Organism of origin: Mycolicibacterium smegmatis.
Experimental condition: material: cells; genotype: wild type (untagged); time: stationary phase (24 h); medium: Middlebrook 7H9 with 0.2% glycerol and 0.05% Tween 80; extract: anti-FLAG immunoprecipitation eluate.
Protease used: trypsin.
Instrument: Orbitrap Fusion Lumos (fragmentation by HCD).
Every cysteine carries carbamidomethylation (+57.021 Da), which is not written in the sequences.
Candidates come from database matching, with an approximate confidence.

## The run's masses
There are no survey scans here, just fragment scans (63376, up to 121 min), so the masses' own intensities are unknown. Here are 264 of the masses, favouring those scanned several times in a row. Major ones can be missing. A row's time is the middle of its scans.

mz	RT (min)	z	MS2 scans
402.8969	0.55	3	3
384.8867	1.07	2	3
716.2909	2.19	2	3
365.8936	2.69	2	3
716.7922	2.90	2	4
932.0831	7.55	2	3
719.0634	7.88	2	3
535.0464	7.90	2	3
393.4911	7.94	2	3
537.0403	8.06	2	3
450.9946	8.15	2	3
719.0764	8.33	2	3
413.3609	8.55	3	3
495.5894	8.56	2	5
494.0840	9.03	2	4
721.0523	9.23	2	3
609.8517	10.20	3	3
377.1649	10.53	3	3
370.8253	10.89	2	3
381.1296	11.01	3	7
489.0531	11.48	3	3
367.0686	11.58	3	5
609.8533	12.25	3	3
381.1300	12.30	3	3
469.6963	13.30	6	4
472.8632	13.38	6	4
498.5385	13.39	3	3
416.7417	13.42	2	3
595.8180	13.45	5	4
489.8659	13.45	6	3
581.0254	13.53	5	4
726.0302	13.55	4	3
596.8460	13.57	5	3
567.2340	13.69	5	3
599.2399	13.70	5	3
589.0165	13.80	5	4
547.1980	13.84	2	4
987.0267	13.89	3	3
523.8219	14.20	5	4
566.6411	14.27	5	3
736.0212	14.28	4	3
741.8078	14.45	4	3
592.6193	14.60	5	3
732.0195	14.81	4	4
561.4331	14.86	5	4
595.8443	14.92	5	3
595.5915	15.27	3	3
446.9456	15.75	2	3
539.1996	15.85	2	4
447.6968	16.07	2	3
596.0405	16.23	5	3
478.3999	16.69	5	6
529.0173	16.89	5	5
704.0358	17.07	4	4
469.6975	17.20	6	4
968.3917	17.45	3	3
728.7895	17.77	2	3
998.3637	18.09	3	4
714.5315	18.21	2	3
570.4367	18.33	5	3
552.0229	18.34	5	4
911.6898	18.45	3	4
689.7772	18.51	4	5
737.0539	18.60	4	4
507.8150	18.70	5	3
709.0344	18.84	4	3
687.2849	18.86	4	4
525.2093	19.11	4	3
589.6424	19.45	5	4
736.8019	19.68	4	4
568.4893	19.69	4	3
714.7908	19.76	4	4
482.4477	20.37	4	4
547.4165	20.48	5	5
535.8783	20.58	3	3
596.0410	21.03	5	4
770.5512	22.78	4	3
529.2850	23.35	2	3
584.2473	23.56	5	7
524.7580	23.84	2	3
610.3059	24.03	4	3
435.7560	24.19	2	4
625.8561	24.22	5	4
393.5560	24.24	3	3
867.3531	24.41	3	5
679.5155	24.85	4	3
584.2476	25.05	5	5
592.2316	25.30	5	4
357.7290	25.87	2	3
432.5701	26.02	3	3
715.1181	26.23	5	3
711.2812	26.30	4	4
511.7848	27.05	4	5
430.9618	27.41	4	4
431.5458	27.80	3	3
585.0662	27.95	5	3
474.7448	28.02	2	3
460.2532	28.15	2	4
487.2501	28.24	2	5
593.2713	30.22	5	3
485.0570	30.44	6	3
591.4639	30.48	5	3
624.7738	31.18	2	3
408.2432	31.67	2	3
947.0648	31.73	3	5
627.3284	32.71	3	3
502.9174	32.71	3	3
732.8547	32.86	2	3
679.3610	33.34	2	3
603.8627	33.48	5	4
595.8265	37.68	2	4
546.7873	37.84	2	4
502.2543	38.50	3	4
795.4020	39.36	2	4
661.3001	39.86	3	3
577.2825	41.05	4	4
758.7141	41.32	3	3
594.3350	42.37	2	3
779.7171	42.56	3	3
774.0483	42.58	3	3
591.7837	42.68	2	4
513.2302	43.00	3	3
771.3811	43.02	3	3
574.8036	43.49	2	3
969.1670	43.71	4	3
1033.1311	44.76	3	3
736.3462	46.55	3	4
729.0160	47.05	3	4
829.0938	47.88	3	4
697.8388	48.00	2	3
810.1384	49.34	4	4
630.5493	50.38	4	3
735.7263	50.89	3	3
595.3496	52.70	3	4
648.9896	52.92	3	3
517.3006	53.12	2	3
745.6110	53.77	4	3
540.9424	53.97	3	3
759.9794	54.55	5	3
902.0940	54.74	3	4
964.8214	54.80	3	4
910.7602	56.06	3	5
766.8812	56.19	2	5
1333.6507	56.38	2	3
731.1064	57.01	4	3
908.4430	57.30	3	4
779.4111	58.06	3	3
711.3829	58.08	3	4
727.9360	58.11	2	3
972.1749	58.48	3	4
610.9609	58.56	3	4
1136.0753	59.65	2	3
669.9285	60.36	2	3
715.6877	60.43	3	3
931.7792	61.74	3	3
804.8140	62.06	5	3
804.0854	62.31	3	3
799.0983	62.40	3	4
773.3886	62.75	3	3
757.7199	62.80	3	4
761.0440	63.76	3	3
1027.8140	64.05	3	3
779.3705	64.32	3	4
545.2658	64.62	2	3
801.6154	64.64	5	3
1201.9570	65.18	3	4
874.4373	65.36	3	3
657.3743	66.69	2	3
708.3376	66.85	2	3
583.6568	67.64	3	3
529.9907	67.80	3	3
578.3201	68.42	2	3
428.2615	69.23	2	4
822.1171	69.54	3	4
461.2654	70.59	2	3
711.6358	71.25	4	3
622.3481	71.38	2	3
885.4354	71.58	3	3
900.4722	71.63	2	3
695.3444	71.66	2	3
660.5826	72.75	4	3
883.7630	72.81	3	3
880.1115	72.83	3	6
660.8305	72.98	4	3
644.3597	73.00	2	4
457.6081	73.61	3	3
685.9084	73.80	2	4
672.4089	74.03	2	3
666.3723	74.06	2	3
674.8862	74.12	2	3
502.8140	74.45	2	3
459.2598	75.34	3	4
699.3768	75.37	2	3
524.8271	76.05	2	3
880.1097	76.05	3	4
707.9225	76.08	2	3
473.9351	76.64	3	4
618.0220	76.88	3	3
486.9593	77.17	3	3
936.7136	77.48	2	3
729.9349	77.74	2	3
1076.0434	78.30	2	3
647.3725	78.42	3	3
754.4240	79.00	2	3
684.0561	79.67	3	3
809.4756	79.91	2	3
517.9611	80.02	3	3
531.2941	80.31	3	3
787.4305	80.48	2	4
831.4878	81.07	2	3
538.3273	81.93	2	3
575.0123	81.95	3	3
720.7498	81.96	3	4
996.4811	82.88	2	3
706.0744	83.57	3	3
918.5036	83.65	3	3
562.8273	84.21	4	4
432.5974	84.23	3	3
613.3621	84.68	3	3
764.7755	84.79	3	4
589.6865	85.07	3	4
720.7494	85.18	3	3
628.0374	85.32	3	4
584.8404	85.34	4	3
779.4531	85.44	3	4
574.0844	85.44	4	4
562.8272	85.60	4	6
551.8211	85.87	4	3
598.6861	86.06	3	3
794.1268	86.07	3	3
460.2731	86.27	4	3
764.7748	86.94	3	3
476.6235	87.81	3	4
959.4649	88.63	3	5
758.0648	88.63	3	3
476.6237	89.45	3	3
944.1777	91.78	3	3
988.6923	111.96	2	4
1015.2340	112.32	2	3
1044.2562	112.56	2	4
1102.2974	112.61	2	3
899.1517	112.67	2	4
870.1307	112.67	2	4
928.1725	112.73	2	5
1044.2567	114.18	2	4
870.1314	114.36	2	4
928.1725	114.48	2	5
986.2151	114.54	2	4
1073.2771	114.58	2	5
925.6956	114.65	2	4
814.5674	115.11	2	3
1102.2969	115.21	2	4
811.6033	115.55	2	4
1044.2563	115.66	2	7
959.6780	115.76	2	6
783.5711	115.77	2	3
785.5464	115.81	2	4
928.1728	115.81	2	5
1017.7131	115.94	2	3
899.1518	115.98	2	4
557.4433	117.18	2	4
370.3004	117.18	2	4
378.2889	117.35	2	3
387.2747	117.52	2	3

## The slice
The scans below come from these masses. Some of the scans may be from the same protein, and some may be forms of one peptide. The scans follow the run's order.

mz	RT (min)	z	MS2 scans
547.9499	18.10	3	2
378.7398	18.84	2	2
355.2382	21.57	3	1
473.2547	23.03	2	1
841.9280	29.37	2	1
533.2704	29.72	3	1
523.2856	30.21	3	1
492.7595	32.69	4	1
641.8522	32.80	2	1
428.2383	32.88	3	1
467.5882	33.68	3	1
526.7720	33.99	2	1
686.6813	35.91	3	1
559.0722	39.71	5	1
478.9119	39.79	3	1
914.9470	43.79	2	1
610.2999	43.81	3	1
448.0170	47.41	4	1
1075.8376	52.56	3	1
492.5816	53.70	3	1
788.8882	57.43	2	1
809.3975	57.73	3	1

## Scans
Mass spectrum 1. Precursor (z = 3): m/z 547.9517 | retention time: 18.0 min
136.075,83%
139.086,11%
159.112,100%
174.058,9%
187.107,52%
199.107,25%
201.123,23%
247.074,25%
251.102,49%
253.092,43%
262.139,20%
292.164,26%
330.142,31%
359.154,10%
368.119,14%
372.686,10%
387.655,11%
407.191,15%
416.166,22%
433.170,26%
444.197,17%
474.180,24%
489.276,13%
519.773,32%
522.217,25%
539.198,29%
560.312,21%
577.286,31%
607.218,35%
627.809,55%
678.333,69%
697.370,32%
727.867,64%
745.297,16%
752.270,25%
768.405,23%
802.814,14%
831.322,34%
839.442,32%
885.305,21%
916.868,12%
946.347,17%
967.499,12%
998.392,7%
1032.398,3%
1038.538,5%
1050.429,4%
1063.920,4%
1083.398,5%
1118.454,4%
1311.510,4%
Matched peaks:
- 489.28: y5
- 560.31: y6
- 697.37: y7
- 768.41: y8
- 839.44: y9
- 967.50: y10
- 1038.54: y11
- 519.77: y11++
- 577.29: y12++
- 627.81: y13++
- 678.33: y14++
- 727.87: y15++
- 187.11: b2
- 159.11: a2
- 201.12: int(VT)
What it could be:
* SVVTTDAQAAHAAGVSR as its M+1 isotope	confident

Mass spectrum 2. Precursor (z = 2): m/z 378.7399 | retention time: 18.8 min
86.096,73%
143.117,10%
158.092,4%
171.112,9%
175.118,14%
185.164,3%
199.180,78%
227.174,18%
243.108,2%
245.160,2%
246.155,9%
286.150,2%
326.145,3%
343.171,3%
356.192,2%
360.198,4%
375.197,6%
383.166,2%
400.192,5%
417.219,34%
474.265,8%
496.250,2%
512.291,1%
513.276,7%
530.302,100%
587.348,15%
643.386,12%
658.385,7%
Matched peaks:
- 175.12: y1
- 246.16: y2
- 360.20: y3
- 530.30: y5
- 643.39: y6
- 227.17: b2
- 158.09: y1-NH3
- 343.17: y3-NH3
- 513.28: y5-NH3
- 199.18: a2
- 143.12: int(AV-CO)
- 171.11: int(AV)
- 356.19: int(AVNA)
- 86.10: imm(L/I)
What it could be:
* LIAVNAR	leaning

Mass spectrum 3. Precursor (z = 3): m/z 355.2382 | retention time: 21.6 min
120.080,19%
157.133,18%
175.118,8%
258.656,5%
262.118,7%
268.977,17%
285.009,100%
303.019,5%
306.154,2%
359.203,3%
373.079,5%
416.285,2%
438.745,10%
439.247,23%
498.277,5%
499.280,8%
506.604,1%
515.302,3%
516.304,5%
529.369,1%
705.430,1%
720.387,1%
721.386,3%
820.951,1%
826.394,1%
Matched peaks:
- 416.29: y4
- 529.37: y5
- 705.43: b7
- 306.15: b3-NH3
What it could be:
* KGHLVLGLVK	fairly confident

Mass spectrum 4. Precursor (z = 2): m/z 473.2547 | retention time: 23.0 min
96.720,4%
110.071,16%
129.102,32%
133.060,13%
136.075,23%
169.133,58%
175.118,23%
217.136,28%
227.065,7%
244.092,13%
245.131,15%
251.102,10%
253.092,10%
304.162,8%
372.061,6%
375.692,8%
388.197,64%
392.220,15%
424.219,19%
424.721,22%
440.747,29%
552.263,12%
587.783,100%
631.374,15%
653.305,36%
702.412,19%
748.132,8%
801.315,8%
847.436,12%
Matched peaks:
- 175.12: y1
- 304.16: y2
- 631.37: y5
- 702.41: y6
- 244.09: b2
- 227.07: b2-NH3
What it could be:
* DQATLIER	fairly confident

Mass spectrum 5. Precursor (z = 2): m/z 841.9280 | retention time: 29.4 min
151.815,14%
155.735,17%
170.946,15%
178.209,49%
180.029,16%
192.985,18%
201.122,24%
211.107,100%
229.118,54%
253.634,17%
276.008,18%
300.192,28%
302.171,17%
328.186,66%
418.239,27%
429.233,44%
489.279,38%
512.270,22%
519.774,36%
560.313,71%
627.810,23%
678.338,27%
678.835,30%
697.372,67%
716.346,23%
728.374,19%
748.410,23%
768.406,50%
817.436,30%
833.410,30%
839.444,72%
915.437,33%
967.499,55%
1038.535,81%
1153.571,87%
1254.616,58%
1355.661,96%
Matched peaks:
- 418.24: y4
- 489.28: y5
- 560.31: y6
- 697.37: y7
- 768.41: y8
- 839.44: y9
- 967.50: y10
- 1038.54: y11
- 519.77: y11++
- 1153.57: y12
- 1254.62: y13
- 627.81: y13++
- 1355.66: y14
- 678.34: y14++
- 229.12: b2
- 328.19: b3
- 429.23: b4
- 716.35: b7
- 915.44: b9
- 211.11: b2-H2O
- 512.27: b5-H2O
- 201.12: a2
- 300.19: a3
- 833.41: p-NH3++
- 302.17: int(VTT)
- 678.84: y14++ 13C
What it could be:
* (ac)-SVVTTDAQAAHAAGVSR	confident

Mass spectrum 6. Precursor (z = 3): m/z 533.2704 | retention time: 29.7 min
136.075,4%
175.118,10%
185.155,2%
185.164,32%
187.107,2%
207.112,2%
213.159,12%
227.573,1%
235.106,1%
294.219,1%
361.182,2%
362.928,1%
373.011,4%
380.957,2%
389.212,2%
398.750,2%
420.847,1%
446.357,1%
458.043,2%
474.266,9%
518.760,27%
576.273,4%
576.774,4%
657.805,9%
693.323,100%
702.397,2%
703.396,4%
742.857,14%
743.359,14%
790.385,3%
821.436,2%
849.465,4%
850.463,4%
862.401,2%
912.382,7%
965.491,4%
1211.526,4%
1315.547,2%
Matched peaks:
- 175.12: y1
- 361.18: y3
- 474.27: y4
- 518.76: y8++
- 576.27: y9++
- 657.81: y10++
- 693.32: y11++
- 742.86: y12++
- 213.16: b2
- 185.16: a2
- 207.11: int(AY-CO)
- 235.11: int(AY)
- 136.08: imm(Y)
- 576.77: y9++ 13C
- 743.36: y12++ 13C
What it could be:
* LVAYDQRYDIADR	confident

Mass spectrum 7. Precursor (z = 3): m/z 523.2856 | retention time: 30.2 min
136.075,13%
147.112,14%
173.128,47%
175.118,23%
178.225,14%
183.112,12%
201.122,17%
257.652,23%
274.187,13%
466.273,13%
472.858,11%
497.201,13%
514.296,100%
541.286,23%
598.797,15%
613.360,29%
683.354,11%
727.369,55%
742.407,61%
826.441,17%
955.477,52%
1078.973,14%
Matched peaks:
- 175.12: y1
- 514.30: y4
- 257.65: y4++
- 613.36: y5
- 742.41: y6
- 727.37: b6
- 826.44: b7
- 955.48: b8
- 466.27: b4-H2O
What it could be:
* ERVVQDVEVPIER	fairly confident

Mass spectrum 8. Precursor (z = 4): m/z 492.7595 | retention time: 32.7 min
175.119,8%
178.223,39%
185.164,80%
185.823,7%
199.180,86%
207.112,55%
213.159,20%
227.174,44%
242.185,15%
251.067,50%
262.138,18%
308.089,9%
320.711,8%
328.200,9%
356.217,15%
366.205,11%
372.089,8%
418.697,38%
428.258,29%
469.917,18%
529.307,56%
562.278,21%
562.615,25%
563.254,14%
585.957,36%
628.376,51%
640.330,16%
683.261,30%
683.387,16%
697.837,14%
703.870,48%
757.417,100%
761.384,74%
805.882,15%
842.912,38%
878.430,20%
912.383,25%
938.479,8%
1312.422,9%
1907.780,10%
Compared with scan 6, the neutral mass is about 370.22 Da heavier. Recurring here: scan 6's b2. Shifted by that mass, divided by the ion's charge: scan 6's y8++ to 703.87 (y11++ here), y9++ to 761.38 (y12++ here), y10++ to 842.91 (y13++ here), y11++ to 878.43 (y14++ here).
Matched peaks:
- 366.21: y6++
- 703.87: y11++
- 761.38: y12++
- 842.91: y13++
- 878.43: y14++
- 585.96: y14+++
- 213.16: b2
- 562.28: b5
- 185.16: a2
- 563.25: int(YDQR)
What it could be:
* LVAYDQRYDIADRIEK	fairly confident
Likely co-fragmented peptide: ILEVTGVPR [z=2] - y1 175.12, b2 227.17, b3 356.22, y4 428.26, y5 529.31, y6 628.38, y7 757.42

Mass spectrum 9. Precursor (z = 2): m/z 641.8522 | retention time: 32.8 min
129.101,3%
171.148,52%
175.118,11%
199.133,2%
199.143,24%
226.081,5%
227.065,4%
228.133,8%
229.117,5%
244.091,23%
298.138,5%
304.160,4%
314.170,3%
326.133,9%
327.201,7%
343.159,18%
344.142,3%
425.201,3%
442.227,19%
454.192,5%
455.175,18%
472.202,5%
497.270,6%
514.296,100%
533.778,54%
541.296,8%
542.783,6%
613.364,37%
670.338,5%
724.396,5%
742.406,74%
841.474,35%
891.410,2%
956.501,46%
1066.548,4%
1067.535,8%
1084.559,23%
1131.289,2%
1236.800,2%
Against scan 7, this peptide measures about 285.15 Da lighter. Recurring here: that scan's y1, y4, y5 and y6. Moved by the same mass: that scan's b6 to 442.23 (b4 here), b7 to 541.30 (b5 here), b8 to 670.34 (b6 here).
Matched peaks:
- 175.12: y1
- 304.16: y2
- 514.30: y4
- 613.36: y5
- 742.41: y6
- 841.47: y7
- 956.50: y8
- 1084.56: y9
- 542.78: y9++
- 199.14: b2
- 327.20: b3
- 442.23: b4
- 541.30: b5
- 670.34: b6
- 497.27: y4-NH3
- 724.40: y6-H2O
- 1066.55: y9-H2O
- 1067.54: y9-NH3
- 533.78: y9-H2O++
- 425.20: b4-NH3
- 171.15: a2
- 228.13: int(VQ)
- 229.12: int(VE)
- 244.09: int(QD)
- 326.13: int(DVE-H2O)
- 343.16: int(VQD)
- 344.14: int(DVE)
- 472.20: int(QDVE)
What it could be:
* VVQDVEVPIER	confident

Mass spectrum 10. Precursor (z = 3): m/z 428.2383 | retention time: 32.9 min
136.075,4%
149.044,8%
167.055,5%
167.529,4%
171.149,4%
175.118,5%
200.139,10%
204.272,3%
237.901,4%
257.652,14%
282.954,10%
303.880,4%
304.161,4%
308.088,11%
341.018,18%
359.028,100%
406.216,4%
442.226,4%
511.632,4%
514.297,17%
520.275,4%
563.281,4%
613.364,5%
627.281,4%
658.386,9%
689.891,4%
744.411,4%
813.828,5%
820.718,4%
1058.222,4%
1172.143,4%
The same neutral mass as scan 9, at another charge and at about the same time. Shared peaks include that scan's b4, y1, y2, y4 and y5.
Matched peaks:
- 175.12: y1
- 304.16: y2
- 514.30: y4
- 257.65: y4++
- 613.36: y5
- 442.23: b4
- 171.15: a2
What it could be:
* VVQDVEVPIER	confident

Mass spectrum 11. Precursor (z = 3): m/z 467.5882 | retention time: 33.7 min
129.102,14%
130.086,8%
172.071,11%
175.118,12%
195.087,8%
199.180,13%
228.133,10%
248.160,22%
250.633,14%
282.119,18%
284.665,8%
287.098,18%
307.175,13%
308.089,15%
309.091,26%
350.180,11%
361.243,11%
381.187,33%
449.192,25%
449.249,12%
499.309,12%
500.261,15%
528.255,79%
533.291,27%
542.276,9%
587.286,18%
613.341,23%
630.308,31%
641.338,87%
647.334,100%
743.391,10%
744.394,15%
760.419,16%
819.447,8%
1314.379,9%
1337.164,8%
Matched peaks:
- 248.16: y2
- 361.24: y3
- 533.29: y5
- 647.33: y6
- 760.42: y7
- 282.12: b3
- 381.19: b4
- 528.26: b5
- 641.34: b6
- 129.10: y1-H2O
- 130.09: y1-NH3
- 630.31: y6-NH3
- 743.39: y7-NH3
- 500.26: a5
- 613.34: a6
- 172.07: int(NG)
- 195.09: int(GH)
- 228.13: int(IN)
- 287.10: int(NGD)
What it could be:
* SGHVFIINGDLTK	confident

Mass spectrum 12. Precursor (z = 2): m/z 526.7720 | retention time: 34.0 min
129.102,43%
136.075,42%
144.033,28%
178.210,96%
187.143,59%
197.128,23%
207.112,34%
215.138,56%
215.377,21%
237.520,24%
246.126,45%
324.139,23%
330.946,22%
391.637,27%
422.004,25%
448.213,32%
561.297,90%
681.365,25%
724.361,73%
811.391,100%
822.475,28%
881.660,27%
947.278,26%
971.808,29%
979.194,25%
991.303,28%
Matched peaks:
- 448.21: y4
- 561.30: y5
- 724.36: y6
- 811.39: y7
- 136.08: imm(Y)
What it could be:
* GALSYLDASR	fairly confident

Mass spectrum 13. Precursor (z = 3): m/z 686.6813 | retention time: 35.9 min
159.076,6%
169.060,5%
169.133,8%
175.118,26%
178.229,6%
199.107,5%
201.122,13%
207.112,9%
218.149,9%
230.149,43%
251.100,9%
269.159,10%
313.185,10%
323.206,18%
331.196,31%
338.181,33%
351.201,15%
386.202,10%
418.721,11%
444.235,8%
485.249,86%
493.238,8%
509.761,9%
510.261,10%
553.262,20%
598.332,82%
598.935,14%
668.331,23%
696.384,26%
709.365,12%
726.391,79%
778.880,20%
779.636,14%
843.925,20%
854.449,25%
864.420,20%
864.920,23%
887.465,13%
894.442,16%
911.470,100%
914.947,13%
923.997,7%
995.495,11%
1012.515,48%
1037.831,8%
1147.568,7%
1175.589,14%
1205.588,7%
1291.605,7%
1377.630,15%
Matched peaks:
- 175.12: y1
- 338.18: y2
- 485.25: y3
- 598.33: y4
- 726.39: y5
- 854.45: y6
- 911.47: y7
- 1012.52: y8
- 1175.59: y9
- 1377.63: y11
- 864.42: y15++
- 914.95: y16++
- 230.15: b2
- 331.20: b3
- 1147.57: b11
- 709.37: y5-NH3
- 894.44: y7-NH3
- 995.50: y8-NH3
- 313.19: b3-H2O
- 778.88: b15-NH3++
- 159.08: int(TG)
- 199.11: int(TP)
- 351.20: int(PGPV)
- 553.26: int(PGPVSD)
- 864.92: y15++ 13C
What it could be:
* TKTPGPVSDYTGQQIFYR	confident

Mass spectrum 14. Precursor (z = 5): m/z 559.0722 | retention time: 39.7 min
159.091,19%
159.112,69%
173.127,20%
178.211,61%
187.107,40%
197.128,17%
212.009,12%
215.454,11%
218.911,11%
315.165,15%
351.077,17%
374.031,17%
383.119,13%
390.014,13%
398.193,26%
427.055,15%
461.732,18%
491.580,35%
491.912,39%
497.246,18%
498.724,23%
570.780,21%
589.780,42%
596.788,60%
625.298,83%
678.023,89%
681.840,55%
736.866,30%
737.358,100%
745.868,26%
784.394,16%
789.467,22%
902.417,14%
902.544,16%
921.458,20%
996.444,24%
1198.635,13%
Matched peaks:
- 996.44: y9
- 498.72: y9++
- 596.79: y11++
- 398.19: y11+++
- 497.25: b9++
- 570.78: b10++
- 159.09: imm(W)
What it could be:
* AHHTYVNIGFWSSVPVGPEEGHTNR	tentative

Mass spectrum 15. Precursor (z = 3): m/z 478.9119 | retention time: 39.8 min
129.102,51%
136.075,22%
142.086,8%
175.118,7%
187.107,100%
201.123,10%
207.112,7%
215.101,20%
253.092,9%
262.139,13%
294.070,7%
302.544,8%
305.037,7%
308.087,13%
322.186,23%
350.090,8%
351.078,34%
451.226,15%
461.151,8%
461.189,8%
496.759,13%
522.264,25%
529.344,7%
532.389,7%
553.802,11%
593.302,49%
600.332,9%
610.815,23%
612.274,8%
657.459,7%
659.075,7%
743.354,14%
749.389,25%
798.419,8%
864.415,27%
Matched peaks:
- 175.12: y1
- 322.19: y2
- 451.23: y3
- 522.26: y4
- 593.30: y5
- 749.39: y7
- 864.42: y8
- 496.76: y9++
- 610.82: y11++
- 215.10: b2
- 743.35: b7
- 187.11: a2
What it could be:
* DVDLKDGVAAEFR	confident

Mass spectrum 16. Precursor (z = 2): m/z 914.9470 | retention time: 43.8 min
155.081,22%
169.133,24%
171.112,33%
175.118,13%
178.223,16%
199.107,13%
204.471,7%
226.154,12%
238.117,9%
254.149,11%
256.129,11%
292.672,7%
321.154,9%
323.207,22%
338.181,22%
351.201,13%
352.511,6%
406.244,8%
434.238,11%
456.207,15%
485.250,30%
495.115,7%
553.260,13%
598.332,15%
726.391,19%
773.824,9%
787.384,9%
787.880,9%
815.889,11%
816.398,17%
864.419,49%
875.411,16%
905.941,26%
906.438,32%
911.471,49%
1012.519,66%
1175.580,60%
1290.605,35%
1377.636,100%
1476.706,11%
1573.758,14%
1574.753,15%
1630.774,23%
Compared with scan 13, the neutral mass is about 229.14 Da lighter. Recurring here: scan 13's y3, y4, y5, y7, y8, y9, y11 and y15++.
Matched peaks:
- 175.12: y1
- 338.18: y2
- 485.25: y3
- 598.33: y4
- 726.39: y5
- 911.47: y7
- 1012.52: y8
- 1175.58: y9
- 1290.61: y10
- 1377.64: y11
- 1476.71: y12
- 1573.76: y13
- 787.38: y13++
- 1630.77: y14
- 815.89: y14++
- 864.42: y15++
- 199.11: b2
- 256.13: b3
- 321.15: y2-NH3
- 238.12: b3-H2O
- 434.24: b5-H2O
- 171.11: a2
- 905.94: p-H2O++
- 906.44: p-NH3++
- 155.08: int(PG)
- 254.15: int(GPV)
- 351.20: int(PGPV)
- 553.26: int(PGPVSD)
- 787.88: y13++ 13C
- 1574.75: y13 13C
What it could be:
* TPGPVSDYTGQQIFYR	confident

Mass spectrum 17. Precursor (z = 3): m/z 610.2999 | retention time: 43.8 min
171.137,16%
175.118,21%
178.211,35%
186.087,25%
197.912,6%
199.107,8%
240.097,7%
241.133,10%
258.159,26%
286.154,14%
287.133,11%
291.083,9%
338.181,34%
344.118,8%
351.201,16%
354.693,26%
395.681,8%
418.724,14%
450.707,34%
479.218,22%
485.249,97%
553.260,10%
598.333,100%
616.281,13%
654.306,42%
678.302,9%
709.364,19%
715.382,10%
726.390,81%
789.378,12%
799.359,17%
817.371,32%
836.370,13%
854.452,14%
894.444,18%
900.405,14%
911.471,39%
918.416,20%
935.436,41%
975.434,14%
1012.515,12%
Same neutral mass as scan 16, at another charge and at about the same time. The peaks in common include that scan's b2, y1, y2, y3, y4, y5, y7 and y8.
Matched peaks:
- 175.12: y1
- 338.18: y2
- 485.25: y3
- 598.33: y4
- 726.39: y5
- 854.45: y6
- 911.47: y7
- 1012.52: y8
- 199.11: b2
- 654.31: b7
- 817.37: b8
- 918.42: b9
- 975.43: b10
- 709.36: y5-NH3
- 894.44: y7-NH3
- 799.36: b8-H2O
- 900.41: b9-H2O
- 789.38: a8
- 186.09: int(GQ)
- 287.13: int(TGQ)
- 351.20: int(PGPV)
- 553.26: int(PGPVSD)
What it could be:
* TPGPVSDYTGQQIFYR	confident

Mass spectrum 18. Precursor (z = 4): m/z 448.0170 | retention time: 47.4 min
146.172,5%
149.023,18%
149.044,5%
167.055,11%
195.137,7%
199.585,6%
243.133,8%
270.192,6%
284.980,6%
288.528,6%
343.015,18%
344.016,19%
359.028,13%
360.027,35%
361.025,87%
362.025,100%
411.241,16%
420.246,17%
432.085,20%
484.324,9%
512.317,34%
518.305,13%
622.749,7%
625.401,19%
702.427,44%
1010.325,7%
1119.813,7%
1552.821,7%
Matched peaks:
- 702.43: y6
- 420.25: y7++
- 518.31: y9++
- 270.19: b2
- 512.32: b4
- 625.40: b5
- 484.32: a4
What it could be:
* LRIELEPVHPFVALR	fairly confident

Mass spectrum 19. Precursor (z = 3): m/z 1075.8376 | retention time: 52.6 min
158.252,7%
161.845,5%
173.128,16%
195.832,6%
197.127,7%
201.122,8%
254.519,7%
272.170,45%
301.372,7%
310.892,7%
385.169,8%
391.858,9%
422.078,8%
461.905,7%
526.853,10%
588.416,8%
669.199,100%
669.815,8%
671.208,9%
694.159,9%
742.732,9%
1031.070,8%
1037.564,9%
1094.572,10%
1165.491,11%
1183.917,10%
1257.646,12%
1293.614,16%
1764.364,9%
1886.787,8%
Matched peaks:
- 1037.56: y9
- 1094.57: y10
- 1257.65: y11
- 201.12: b2
- 173.13: a2
What it could be:
* SLYSDAYYTRDEFDELYGGEVYNTVKK	tentative

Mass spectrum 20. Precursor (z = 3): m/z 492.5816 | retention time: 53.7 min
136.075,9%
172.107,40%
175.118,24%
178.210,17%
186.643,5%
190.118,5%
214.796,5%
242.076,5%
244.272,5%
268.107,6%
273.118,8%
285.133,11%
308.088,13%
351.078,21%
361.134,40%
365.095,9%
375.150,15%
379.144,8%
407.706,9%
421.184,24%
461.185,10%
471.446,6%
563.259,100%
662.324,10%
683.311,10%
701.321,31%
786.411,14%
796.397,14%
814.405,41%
Matched peaks:
- 175.12: y1
- 421.18: y3
- 563.26: y5
- 662.32: y6
- 285.13: b2
- 701.32: b6
- 814.41: b7
- 407.71: b7++
- 273.12: y2-NH3
- 683.31: b6-H2O
- 796.40: b7-H2O
- 786.41: a7
What it could be:
* FHSITDLVAAMDR	confident

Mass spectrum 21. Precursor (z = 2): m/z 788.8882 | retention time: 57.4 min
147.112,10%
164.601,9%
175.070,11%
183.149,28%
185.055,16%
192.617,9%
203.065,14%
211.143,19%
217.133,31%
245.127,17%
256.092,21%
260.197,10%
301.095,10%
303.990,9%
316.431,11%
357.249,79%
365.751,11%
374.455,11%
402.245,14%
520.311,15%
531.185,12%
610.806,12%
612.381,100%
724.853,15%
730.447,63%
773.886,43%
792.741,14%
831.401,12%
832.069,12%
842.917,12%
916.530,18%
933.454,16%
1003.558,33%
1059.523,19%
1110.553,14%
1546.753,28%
Matched peaks:
- 147.11: y1
- 260.20: y2
- 357.25: y3
- 520.31: y4
- 730.45: y6
- 916.53: y7
- 1003.56: y8
- 203.07: b2
- 185.06: b2-H2O
- 256.09: b3-H2O
- 175.07: a2
What it could be:
* DSADGGASWPLYPLK	confident

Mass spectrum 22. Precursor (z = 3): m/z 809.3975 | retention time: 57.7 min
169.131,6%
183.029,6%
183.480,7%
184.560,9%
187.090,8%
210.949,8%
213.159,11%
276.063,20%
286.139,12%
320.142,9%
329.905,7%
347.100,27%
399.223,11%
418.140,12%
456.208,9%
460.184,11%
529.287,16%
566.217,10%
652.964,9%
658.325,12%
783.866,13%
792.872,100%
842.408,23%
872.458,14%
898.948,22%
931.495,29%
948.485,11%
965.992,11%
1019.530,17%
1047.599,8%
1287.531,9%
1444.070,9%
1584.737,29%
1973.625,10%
Matched peaks:
- 529.29: y4
- 658.33: y5
- 872.46: y7
- 1019.53: y8
- 1584.74: y13
- 792.87: y13++
- 842.41: y14++
- 898.95: y15++
- 948.49: y16++
- 460.18: b4
- 783.87: y13-H2O++
- 213.16: int(VL)
- 276.06: int(CD)
- 286.14: int(DAV)
- 347.10: int(ACD)
- 399.22: int(DAVL)
- 418.14: int(ACDA)
- 566.22: int(PTDDH)
What it could be:
* IACDAVLVPTDDHFTIEAPWR	fairly confident

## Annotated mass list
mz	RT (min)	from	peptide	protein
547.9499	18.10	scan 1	SVVTTDAQAAHAAGVSR as its M+1 isotope	Delta(24)-sterol reductase (A0R5R4)
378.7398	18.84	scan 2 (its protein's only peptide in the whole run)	LIAVNAR (uncertain)	Short-chain dehydrogenase/reductase SDR (I7FVK1), if the peptide is right (rests on one peptide)
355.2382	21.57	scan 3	KGHLVLGLVK	Uncharacterized protein (I7F7Z3)
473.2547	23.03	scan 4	DQATLIER	Uncharacterized protein (I7F7Z3)
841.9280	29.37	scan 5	(ac)-SVVTTDAQAAHAAGVSR	Delta(24)-sterol reductase (A0R5R4)
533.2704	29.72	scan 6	LVAYDQRYDIADR	Delta(24)-sterol reductase (A0R5R4)
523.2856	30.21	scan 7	ERVVQDVEVPIER	Delta(24)-sterol reductase (A0R5R4)
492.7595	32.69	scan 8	LVAYDQRYDIADRIEK	Delta(24)-sterol reductase (A0R5R4)
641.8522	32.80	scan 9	VVQDVEVPIER	Delta(24)-sterol reductase (A0R5R4)
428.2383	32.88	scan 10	VVQDVEVPIER	Delta(24)-sterol reductase (A0R5R4)
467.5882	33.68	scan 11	SGHVFIINGDLTK	Uncharacterized protein (I7F7Z3)
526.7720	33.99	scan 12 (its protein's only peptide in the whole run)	GALSYLDASR	Soj family protein (A0R7J4) (rests on one peptide)
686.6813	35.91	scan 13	TKTPGPVSDYTGQQIFYR	Delta(24)-sterol reductase (A0R5R4)
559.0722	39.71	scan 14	AHHTYVNIGFWSSVPVGPEEGHTNR (uncertain)	Delta(24)-sterol reductase (A0R5R4), if the peptide is right
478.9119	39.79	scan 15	DVDLKDGVAAEFR	Uncharacterized protein (I7F7Z3)
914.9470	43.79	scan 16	TPGPVSDYTGQQIFYR	Delta(24)-sterol reductase (A0R5R4)
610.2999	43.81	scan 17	TPGPVSDYTGQQIFYR	Delta(24)-sterol reductase (A0R5R4)
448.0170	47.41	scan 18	LRIELEPVHPFVALR	Delta(24)-sterol reductase (A0R5R4)
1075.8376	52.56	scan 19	SLYSDAYYTRDEFDELYGGEVYNTVKK (uncertain)	Delta(24)-sterol reductase (A0R5R4), if the peptide is right
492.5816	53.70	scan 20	FHSITDLVAAMDR	Delta(24)-sterol reductase (A0R5R4)
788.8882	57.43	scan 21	DSADGGASWPLYPLK	Delta(24)-sterol reductase (A0R5R4)
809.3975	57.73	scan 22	IACDAVLVPTDDHFTIEAPWR	Uncharacterized protein (I7F7Z3)

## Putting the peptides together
- Scans 1, 5, 6, 7, 8, 9, 10, 13, 16, 17, 18, 20 and 21: 10 peptides of Delta(24)-sterol reductase (MSMEG_6283, A0R5R4). These scans cover residues 2-18, 167-181, 185-197, 230-247, 307-322, 330-342 and 368-382 of its 466 residues. Scans 14 and 19 may belong here too.
- Scans 3, 4, 11, 15 and 22: 5 peptides of Uncharacterized protein (MSMEI_1229, I7F7Z3). These scans cover residues 2-35, 131-140, 252-259 and 265-277 of its 512 residues.